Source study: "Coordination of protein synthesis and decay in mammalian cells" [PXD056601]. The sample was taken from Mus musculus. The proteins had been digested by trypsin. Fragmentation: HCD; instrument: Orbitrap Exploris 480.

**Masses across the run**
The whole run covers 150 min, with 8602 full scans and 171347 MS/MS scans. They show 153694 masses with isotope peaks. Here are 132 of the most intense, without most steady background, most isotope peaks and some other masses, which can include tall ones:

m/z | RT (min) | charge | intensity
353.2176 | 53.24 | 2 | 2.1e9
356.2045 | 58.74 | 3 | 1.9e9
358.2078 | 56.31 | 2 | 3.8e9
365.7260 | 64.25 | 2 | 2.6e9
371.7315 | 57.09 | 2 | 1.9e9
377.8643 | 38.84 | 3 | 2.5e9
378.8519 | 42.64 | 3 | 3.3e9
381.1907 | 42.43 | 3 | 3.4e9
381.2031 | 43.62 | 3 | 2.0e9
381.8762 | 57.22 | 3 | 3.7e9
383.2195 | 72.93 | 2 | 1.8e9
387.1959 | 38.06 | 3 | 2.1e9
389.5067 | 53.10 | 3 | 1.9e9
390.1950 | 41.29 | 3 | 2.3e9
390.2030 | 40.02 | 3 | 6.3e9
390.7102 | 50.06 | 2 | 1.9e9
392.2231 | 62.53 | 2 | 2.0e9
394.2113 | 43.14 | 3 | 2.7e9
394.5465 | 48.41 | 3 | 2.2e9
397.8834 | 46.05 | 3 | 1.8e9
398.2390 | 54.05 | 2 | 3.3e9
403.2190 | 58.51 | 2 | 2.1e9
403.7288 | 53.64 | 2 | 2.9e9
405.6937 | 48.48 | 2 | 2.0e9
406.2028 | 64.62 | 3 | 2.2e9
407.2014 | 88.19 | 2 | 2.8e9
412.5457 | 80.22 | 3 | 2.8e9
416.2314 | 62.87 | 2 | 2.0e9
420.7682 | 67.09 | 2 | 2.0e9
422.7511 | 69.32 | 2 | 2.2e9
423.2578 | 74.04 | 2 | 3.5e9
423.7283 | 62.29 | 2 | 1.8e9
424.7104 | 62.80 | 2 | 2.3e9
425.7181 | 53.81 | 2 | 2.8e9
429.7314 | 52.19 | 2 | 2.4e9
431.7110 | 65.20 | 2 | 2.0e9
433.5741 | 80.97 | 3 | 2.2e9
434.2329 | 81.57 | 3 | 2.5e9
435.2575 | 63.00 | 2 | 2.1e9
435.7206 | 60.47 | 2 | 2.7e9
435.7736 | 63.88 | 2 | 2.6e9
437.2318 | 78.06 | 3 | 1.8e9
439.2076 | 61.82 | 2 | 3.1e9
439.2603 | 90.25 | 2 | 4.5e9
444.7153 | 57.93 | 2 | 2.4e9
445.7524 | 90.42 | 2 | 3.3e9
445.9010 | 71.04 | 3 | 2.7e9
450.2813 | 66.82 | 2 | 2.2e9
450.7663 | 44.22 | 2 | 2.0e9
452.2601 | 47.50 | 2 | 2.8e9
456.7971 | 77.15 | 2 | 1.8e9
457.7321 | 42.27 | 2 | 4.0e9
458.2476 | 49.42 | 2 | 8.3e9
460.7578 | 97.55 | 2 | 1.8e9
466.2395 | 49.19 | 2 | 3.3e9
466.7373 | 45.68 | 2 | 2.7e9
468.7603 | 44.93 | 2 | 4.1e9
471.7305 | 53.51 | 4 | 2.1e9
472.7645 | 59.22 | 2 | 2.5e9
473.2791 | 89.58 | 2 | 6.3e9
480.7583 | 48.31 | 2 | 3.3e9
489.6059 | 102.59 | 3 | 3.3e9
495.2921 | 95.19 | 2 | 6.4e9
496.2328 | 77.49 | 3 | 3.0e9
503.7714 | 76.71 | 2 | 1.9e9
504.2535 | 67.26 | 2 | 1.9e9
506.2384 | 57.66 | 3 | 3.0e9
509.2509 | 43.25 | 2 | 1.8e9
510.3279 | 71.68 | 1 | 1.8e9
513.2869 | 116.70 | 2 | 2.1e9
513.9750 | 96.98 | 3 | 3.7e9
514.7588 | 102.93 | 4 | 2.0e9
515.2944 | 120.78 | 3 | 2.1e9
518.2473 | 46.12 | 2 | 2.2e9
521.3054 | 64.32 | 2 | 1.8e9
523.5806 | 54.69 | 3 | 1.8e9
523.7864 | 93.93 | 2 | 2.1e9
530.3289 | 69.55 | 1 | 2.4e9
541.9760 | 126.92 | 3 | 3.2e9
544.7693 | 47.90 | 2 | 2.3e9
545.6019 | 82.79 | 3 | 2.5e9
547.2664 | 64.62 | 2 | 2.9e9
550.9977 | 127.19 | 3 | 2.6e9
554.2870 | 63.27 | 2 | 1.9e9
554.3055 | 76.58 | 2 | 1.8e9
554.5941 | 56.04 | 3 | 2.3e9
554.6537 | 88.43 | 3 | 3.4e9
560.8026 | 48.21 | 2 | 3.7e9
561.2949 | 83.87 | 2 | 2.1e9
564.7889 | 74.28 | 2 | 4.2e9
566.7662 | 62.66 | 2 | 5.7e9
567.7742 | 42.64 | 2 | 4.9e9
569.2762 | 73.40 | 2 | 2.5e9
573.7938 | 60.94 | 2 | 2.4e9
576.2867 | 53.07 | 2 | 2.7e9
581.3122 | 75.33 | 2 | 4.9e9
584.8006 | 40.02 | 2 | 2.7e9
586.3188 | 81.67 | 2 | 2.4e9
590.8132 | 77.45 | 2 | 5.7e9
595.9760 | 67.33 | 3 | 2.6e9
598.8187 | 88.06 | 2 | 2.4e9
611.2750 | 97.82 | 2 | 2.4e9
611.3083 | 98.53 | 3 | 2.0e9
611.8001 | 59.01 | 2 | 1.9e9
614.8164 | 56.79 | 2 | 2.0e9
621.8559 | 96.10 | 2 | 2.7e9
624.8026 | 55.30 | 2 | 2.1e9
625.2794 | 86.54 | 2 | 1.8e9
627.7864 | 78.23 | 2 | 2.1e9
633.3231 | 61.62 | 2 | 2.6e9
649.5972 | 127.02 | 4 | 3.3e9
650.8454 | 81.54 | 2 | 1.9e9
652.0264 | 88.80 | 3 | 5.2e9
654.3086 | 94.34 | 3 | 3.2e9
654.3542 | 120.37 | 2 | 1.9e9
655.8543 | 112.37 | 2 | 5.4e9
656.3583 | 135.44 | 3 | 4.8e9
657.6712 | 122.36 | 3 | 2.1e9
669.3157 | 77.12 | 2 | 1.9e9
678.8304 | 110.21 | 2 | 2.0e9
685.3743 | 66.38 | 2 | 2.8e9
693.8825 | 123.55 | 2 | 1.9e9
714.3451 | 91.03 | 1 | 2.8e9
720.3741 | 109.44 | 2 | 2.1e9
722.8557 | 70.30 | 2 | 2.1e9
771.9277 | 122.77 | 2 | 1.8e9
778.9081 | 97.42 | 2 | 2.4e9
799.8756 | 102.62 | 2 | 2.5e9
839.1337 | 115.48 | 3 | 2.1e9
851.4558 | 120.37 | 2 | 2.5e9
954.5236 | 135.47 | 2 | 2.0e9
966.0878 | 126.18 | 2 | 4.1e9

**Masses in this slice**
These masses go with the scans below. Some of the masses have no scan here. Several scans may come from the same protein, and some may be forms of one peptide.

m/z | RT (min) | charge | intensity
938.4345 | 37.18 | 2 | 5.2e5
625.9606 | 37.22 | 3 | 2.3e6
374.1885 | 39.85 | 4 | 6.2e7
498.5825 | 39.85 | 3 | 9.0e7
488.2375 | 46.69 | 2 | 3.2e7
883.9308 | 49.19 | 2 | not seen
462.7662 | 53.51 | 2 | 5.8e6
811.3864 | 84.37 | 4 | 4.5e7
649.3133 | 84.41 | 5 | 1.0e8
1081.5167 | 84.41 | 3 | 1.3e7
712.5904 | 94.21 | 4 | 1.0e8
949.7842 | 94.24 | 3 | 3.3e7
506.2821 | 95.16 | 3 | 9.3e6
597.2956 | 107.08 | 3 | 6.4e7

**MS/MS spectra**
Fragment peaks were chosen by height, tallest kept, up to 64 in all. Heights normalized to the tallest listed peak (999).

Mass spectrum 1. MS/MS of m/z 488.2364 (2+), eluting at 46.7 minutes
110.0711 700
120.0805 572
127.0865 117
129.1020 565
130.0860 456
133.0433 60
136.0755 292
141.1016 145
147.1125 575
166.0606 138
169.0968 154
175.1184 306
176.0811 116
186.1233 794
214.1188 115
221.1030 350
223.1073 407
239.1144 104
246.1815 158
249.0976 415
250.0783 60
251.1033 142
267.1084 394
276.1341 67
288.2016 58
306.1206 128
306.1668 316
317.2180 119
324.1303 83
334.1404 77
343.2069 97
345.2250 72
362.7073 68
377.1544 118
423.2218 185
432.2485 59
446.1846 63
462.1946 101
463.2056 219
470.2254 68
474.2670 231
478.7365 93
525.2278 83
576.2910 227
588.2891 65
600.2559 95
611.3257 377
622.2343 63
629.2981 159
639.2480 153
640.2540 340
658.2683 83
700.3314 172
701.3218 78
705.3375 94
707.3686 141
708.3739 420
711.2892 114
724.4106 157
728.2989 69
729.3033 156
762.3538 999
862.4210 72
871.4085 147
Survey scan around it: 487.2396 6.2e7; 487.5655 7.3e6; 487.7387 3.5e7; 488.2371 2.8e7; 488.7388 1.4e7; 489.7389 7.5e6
Candidate peptides:
1. NVGELC[+57.0215]QR	99%
Peak assignments: C(cam) immonium at 133.0433, y1 at 175.1184, a2 at 186.1233, b2 at 214.1188, y3-NH3 at 446.1846, y3 at 463.2056, y4 at 576.2910, y5 at 705.3375, y6 at 762.3538

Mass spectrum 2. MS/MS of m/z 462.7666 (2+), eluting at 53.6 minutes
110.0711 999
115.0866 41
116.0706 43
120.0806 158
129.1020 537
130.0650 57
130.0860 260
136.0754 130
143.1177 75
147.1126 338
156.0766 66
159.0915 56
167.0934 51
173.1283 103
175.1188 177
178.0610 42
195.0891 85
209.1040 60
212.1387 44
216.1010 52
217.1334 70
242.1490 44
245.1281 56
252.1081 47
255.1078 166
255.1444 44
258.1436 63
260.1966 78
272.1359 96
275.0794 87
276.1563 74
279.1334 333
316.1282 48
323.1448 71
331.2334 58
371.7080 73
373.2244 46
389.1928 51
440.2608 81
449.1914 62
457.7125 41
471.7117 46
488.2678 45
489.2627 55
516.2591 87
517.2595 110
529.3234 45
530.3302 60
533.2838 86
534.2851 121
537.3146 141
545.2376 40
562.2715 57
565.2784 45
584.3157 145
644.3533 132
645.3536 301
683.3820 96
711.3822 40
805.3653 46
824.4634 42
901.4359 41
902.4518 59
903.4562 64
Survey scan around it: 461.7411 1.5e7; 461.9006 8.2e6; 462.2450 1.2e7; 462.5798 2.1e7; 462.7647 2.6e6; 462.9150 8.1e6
Candidate peptides:
1. AGIVGSPAPR	90%
Peak assignments: y1 at 175.1188, b3 at 242.1490, y2-NH3 at 255.1444, y4 at 440.2608, y6 at 584.3157, y7 at 683.3820

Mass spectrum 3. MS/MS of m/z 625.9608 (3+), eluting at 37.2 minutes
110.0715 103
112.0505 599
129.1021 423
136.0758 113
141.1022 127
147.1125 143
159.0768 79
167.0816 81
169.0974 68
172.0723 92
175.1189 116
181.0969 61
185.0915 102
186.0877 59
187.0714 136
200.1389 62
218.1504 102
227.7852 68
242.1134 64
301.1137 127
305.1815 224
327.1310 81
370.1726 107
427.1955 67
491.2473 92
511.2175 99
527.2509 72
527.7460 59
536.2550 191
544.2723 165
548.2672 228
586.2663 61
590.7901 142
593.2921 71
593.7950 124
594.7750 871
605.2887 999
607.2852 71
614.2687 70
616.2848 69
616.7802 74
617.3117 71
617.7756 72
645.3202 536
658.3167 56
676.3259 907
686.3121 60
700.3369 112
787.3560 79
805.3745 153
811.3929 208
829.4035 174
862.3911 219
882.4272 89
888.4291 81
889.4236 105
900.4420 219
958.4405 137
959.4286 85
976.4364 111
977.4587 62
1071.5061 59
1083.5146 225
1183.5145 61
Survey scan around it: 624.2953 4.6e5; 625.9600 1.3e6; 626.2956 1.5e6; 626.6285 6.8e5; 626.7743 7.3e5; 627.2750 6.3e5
Candidate peptides:
1. KAGGTETPSANGEAGGGESAK	99%
Peak assignments: y1-H2O at 129.1021, y1 at 147.1125, internal GT at 159.0768, internal PS-H2O at 167.0816, internal NG at 172.0723, internal PS at 185.0915, internal AN at 186.0877, internal GE at 187.0714, b2 at 200.1389, y2 at 218.1504, internal NGE at 301.1137, y3 at 305.1815, internal PSAN at 370.1726, internal PSANG at 427.1955, y5 at 491.2473, b6-NH3 at 527.2509, b12-NH3^2 at 527.7460, b12^2 at 536.2550, b6 at 544.2723, y6 at 548.2672, y7 at 605.2887, y14^2 at 616.2848, b7 at 645.3202, y8-H2O at 658.3167, y8 at 676.3259, y9-H2O at 787.3560, y9 at 805.3745, b9-H2O at 811.3929, b9 at 829.4035, y10 at 862.3911, b10-H2O at 882.4272, b10 at 900.4420, y11 at 976.4364, b12 at 1071.5061, b13-NH3 at 1183.5145

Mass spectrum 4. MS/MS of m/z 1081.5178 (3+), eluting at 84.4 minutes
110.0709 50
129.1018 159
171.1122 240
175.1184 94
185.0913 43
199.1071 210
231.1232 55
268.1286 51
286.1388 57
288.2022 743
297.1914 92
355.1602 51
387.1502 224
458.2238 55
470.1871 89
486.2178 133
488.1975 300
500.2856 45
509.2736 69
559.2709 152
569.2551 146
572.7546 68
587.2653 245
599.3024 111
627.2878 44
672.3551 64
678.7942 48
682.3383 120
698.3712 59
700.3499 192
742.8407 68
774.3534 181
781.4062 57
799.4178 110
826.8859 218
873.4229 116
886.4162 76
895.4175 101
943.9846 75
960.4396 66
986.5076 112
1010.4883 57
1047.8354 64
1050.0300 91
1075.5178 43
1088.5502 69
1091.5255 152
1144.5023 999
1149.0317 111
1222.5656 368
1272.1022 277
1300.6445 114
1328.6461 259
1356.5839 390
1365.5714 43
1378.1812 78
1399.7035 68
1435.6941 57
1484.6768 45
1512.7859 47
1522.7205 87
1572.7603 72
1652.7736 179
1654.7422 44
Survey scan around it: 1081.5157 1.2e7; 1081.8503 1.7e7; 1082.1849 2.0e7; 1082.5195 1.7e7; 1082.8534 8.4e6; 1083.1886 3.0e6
Candidate peptides:
1. TPSSDVLVFDYTKHPAKPDPSGEC[+57.0215]NPDLR	99%
Peak assignments: H immonium at 110.0709, a2 at 171.1122, y1 at 175.1184, internal PS at 185.0913, b2 at 199.1071, b3-H2O at 268.1286, b3 at 286.1388, y2 at 288.2022, internal PAK at 297.1914, b4-H2O at 355.1602, internal PSSD at 387.1502, b5-H2O at 470.1871, internal PSSDV at 486.2178, b5 at 488.1975, y4 at 500.2856, internal PAKPD at 509.2736, a6 at 559.2709, b6-H2O at 569.2551, y10^2 at 572.7546, b6 at 587.2653, internal PSSDVL at 599.3024, a7 at 672.3551, y12^2 at 678.7942, b7-H2O at 682.3383, b7 at 700.3499, y13^2 at 742.8407, y6 at 774.3534, b8-H2O at 781.4062, b8 at 799.4178, y15^2 at 826.8859, y16-H2O^2 at 886.4162, y16^2 at 895.4175, b17^2 at 943.9846, y28^3 at 1047.8354, b19^2 at 1050.0300, prec-H2O^3 at 1075.5178, y19^2 at 1091.5255, y10 at 1144.5023, y20^2 at 1149.0317, y21^2 at 1222.5656, y22^2 at 1272.1022, y23^2 at 1328.6461, y12 at 1356.5839, y24^2 at 1378.1812, y25^2 at 1435.6941, y13 at 1484.6768, y27^2 at 1522.7205, b14-H2O at 1572.7603, y15 at 1652.7736

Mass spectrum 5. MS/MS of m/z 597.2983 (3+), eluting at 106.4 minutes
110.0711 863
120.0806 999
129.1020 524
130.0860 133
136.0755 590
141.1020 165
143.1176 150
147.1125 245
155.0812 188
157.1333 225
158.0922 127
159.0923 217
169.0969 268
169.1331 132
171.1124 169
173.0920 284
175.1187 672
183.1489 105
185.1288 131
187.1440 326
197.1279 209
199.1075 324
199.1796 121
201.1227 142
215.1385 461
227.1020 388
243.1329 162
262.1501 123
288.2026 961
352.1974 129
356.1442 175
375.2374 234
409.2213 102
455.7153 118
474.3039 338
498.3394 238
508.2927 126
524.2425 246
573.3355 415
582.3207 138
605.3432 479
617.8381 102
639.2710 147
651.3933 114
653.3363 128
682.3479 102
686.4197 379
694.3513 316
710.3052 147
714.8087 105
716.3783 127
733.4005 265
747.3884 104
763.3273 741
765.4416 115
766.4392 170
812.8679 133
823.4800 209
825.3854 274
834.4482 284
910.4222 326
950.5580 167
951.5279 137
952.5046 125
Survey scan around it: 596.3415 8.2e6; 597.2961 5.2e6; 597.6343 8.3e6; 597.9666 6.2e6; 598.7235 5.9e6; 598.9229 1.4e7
Candidate peptides:
1. EAPEEAGPWHLGIDLR	99%
Peak assignments: H immonium at 110.0711, y1-NH3 at 158.0922, W immonium at 159.0923, a2 at 173.0920, y1 at 175.1187, y2 at 288.2026, internal PEE at 356.1442, y5 at 573.3355, y10^2 at 582.3207, y11^2 at 617.8381, y6 at 686.4197, b8-H2O at 763.3273, y7 at 823.4800
Likely also present: TIHGVGEMMTQMVLSR/3 at m/z 597.30, with b2 at 215.1385, y2 at 262.1501, b3 at 352.1974, y3 at 375.2374, b4 at 409.2213, y4 at 474.3039, y5 at 605.3432, b7 at 694.3513, y6 at 733.4005, y7 at 834.4482

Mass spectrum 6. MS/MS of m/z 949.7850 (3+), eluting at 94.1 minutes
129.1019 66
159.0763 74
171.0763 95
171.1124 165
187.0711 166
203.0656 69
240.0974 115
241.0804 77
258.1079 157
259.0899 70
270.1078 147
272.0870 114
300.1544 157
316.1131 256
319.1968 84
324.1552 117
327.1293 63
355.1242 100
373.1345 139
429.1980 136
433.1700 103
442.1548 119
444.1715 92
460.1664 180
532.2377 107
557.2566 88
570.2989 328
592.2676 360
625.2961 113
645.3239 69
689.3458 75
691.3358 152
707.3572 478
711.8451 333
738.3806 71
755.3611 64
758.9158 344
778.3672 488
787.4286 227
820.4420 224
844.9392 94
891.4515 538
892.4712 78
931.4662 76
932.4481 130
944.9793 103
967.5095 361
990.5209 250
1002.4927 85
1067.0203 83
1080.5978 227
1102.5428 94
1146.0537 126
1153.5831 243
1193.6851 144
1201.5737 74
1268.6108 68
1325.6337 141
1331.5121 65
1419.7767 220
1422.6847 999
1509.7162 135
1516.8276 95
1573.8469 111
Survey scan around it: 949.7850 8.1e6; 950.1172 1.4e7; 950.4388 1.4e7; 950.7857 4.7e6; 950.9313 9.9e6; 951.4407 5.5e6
Candidate peptides:
1. IGEEQSAEDAEDGPPELLFIHGGHTAK	99%
Peak assignments: y1-H2O at 129.1019, b2 at 171.1124, internal DGP at 270.1078, b3 at 300.1544, internal GEE at 316.1131, y3 at 319.1968, internal PPE at 324.1552, internal AEDG at 373.1345, b4 at 429.1980, internal GEEQ at 444.1715, b5 at 557.2566, y6 at 570.2989, y7-H2O at 689.3458, y7 at 707.3572, y14^2 at 758.9158, y15^2 at 787.4286, y8 at 820.4420, y16^2 at 844.9392, y18^2 at 944.9793, y9 at 967.5095, y19^2 at 1002.4927, y20^2 at 1067.0203, y10 at 1080.5978, y21^2 at 1102.5428, y22^2 at 1146.0537, y11 at 1193.6851, y23-NH3^2 at 1201.5737, b13 at 1331.5121, y13 at 1419.7767, y14 at 1516.8276, y15 at 1573.8469
Likely also present: DSSTSPGDYVLSVSENSR/2 at m/z 950.43, with b2 at 203.0656, y5 at 592.2676, y6 at 691.3358, y7 at 778.3672, y8 at 891.4515, y9 at 990.5209, y10 at 1153.5831, y11 at 1268.6108, y12 at 1325.6337, y13 at 1422.6847, y14 at 1509.7162

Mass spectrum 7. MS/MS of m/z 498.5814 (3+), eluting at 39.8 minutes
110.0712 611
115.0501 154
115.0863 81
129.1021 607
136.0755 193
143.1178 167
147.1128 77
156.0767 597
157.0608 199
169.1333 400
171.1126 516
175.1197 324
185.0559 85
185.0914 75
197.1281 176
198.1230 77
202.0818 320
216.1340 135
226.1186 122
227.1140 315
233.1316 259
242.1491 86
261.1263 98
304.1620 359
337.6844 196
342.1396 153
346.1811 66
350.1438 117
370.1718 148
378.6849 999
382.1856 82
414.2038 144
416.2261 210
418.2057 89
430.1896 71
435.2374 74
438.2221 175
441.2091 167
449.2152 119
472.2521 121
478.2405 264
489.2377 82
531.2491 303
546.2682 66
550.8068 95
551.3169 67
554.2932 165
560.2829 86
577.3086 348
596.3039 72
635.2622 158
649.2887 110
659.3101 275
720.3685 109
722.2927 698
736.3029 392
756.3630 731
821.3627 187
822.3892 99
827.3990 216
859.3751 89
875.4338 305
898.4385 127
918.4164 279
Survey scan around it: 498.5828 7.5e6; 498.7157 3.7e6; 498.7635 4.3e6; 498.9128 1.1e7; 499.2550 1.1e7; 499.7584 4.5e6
Candidate peptides:
1. SNTTSKPSHLVDAH	99%
Peak assignments: H immonium at 110.0712, y1 at 156.0767, b2-NH3 at 185.0559, b2 at 202.0818, y2 at 227.1140, y3 at 342.1396, y6^2 at 346.1811, internal PSHL at 435.2374, y8^2 at 438.2221, y4 at 441.2091, y5 at 554.2932, y11^2 at 596.3039, y8 at 875.4338

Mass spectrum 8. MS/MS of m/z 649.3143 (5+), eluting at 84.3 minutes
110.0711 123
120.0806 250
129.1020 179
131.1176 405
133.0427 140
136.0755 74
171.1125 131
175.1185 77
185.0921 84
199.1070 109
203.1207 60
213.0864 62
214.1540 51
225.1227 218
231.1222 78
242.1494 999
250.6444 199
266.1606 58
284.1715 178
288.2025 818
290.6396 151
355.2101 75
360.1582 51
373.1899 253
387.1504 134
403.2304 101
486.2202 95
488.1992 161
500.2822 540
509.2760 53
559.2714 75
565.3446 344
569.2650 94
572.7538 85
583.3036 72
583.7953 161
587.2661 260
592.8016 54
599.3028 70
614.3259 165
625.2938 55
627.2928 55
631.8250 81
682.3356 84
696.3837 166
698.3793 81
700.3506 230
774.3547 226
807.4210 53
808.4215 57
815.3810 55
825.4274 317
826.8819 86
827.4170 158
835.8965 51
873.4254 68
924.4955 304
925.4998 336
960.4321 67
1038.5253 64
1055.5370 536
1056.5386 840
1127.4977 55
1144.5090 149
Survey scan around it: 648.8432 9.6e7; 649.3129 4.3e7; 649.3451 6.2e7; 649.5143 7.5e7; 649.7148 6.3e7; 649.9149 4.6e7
The same neutral mass as scan 4, at another charge and at about the same time. Shared peaks include that scan's b7, y1, y2, y4, y6, y10, y10^2 and y15^2.
Candidate peptides:
1. TPSSDVLVFDYTKHPAKPDPSGEC[+57.0215]NPDLR	99%
Peak assignments: H immonium at 110.0711, F immonium at 120.0806, C(cam) immonium at 133.0427, Y immonium at 136.0755, a2 at 171.1125, y1 at 175.1185, b2 at 199.1070, y4^2 at 250.6444, y2 at 288.2025, internal PSSD at 387.1504, y3 at 403.2304, internal PSSDV at 486.2202, b5 at 488.1992, y4 at 500.2822, a6 at 559.2714, y10^2 at 572.7538, b6 at 587.2661, internal PSSDVL at 599.3028, y5 at 614.3259, b7-H2O at 682.3356, b7 at 700.3506, y6 at 774.3547, y21^3 at 815.3810, y15^2 at 826.8819, y10 at 1144.5090
Likely also present: LQMVEMPLAHK/2 at m/z 648.84, with b2 at 242.1494, y2 at 284.1715, y3 at 355.2101, b3 at 373.1899, y5 at 565.3446, y6 at 696.3837, y7 at 825.4274, y8 at 924.4955, y9 at 1055.5370

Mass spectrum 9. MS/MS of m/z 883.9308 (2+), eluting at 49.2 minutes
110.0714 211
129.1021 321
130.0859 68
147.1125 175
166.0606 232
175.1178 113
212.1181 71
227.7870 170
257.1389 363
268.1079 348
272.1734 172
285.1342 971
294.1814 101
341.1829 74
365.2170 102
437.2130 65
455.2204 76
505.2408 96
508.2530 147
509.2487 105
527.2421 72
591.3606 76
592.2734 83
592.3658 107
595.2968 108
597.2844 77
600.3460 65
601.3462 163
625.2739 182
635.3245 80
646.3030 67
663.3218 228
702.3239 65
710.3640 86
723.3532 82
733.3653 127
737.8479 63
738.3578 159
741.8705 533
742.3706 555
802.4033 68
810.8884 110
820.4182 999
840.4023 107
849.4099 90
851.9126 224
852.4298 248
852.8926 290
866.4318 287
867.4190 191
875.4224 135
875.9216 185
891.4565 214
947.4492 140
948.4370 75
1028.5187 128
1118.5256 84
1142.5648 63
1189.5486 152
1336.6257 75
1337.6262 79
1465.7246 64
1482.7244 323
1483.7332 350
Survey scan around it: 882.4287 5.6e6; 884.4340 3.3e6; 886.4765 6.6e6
Candidate peptides:
1. FHPDKNHAPGATEAFK	99%
Peak assignments: H immonium at 110.0714, y1-H2O at 129.1021, y1-NH3 at 130.0859, y1 at 147.1125, a2 at 257.1389, b2 at 285.1342, y2 at 294.1814, internal PDK at 341.1829, y3 at 365.2170, internal PGATEA at 527.2421, internal PDKNHA at 663.3218, y14-NH3^2 at 733.3653, y14^2 at 741.8705, y14^2 13C at 742.3706, y8-H2O at 802.4033, b15^2 at 810.8884, y8 at 820.4182, prec-NH3^2 at 875.4224, prec-NH3^2 13C at 875.9216, y9 at 891.4565, b8 at 947.4492, y10 at 1028.5187, y11 at 1142.5648, y14-NH3 at 1465.7246, y14 at 1482.7244, y14 13C at 1483.7332

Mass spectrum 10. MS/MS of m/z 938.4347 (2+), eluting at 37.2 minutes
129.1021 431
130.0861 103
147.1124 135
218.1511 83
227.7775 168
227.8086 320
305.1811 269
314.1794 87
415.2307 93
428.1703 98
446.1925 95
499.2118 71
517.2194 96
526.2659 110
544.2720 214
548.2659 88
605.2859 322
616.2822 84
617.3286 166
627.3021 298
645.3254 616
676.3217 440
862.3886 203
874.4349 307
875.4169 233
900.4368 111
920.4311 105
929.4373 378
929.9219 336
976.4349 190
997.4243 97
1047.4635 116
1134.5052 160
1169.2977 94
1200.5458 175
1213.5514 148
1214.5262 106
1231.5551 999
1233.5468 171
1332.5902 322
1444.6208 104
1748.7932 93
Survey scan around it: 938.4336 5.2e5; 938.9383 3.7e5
Same neutral mass as scan 3, in a different charge state and at about the same time. The peaks in common include scan 3's y2, y3, y6, y7, y8, y10, y11 and y14^2.
Candidate peptides:
1. KAGGTETPSANGEAGGGESAK	99%
Peak assignments: y1-H2O at 129.1021, y1-NH3 at 130.0861, y1 at 147.1124, y2 at 218.1511, y3 at 305.1811, b4 at 314.1794, b5 at 415.2307, b6-H2O at 526.2659, b6 at 544.2720, y6 at 548.2659, y7 at 605.2859, y14^2 at 616.2822, b7-H2O at 627.3021, b7 at 645.3254, y8 at 676.3217, y10 at 862.3886, b10 at 900.4368, prec-H2O^2 at 929.4373, prec-NH3^2 at 929.9219, y11 at 976.4349, y12 at 1047.4635, y13 at 1134.5052, b13 at 1200.5458, y14-H2O at 1213.5514, y14-NH3 at 1214.5262, y14 at 1231.5551, y15 at 1332.5902, y16-NH3 at 1444.6208

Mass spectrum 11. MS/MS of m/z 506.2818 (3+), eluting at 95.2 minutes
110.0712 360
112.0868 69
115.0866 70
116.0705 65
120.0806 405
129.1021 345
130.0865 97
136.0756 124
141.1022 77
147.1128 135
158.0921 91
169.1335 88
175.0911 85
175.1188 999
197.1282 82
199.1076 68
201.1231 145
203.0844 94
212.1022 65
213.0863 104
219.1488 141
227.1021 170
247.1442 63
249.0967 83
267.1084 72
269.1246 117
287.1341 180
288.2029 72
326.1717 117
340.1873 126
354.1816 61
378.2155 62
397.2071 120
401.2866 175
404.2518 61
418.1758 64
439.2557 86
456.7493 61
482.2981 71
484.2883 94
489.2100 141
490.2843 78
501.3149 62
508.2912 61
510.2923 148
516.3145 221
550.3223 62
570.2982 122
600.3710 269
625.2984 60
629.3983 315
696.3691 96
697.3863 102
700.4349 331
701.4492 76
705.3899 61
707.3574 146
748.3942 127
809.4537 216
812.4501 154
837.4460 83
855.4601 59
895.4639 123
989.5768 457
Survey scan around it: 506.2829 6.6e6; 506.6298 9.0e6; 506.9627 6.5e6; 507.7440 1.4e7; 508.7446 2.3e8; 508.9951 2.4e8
Candidate peptides:
1. PPELLFIHGGHTAK	75%
Peak assignments: H immonium at 110.0712, F immonium at 120.0806, y1-H2O at 129.1021, y1-NH3 at 130.0865, y1 at 147.1128, y2-NH3 at 201.1231, y7^2 at 354.1816, b5 at 550.3223, y6 at 570.2982, b6 at 697.3863, y7 at 707.3574

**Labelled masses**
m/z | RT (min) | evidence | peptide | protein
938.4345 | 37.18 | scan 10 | KAGGTETPSANGEAGGGESAK | Dnajb12
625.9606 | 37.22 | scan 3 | KAGGTETPSANGEAGGGESAK | Dnajb12
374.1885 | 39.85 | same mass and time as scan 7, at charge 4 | SNTTSKPSHLVDAH | Rbbp7
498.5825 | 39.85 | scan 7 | SNTTSKPSHLVDAH | Rbbp7
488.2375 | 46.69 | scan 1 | NVGELC[+57.0215]QR | Rabac1
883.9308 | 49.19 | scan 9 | FHPDKNHAPGATEAFK | Dnajb12
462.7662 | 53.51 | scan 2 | AGIVGSPAPR | Tspyl1
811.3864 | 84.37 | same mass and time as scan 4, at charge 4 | TPSSDVLVFDYTKHPAKPDPSGEC[+57.0215]NPDLR | Rbbp7
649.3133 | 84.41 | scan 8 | TPSSDVLVFDYTKHPAKPDPSGEC[+57.0215]NPDLR | Rbbp7
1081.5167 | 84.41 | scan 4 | TPSSDVLVFDYTKHPAKPDPSGEC[+57.0215]NPDLR | Rbbp7
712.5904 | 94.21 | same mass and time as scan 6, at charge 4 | IGEEQSAEDAEDGPPELLFIHGGHTAK | Rbbp7
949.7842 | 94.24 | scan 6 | IGEEQSAEDAEDGPPELLFIHGGHTAK | Rbbp7
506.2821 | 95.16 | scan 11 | PPELLFIHGGHTAK (uncertain) | Rbbp7 (or a close relative), if the peptide is right
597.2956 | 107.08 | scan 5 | EAPEEAGPWHLGIDLR | Tspyl1

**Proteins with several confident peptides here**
- Scans 2 and 5: 2 peptides of Testis-specific Y-encoded-like protein 1 (Tspyl1, O88852). These scans cover residues 46-55 and 155-170 of its 379 residues.
- Scans 3, 9 and 10: 2 peptides of DnaJ homolog subfamily B member 12 (Dnajb12, Q9QYI4). These scans cover residues 73-93 and 138-153 of its 376 residues.
- Scans 4, 6, 7 and 8: 3 peptides of Histone-binding protein RBBP7 (Rbbp7, Q60973). These scans cover residues 143-171, 258-271 and 349-375 of its 425 residues. Scan 11 may belong here too.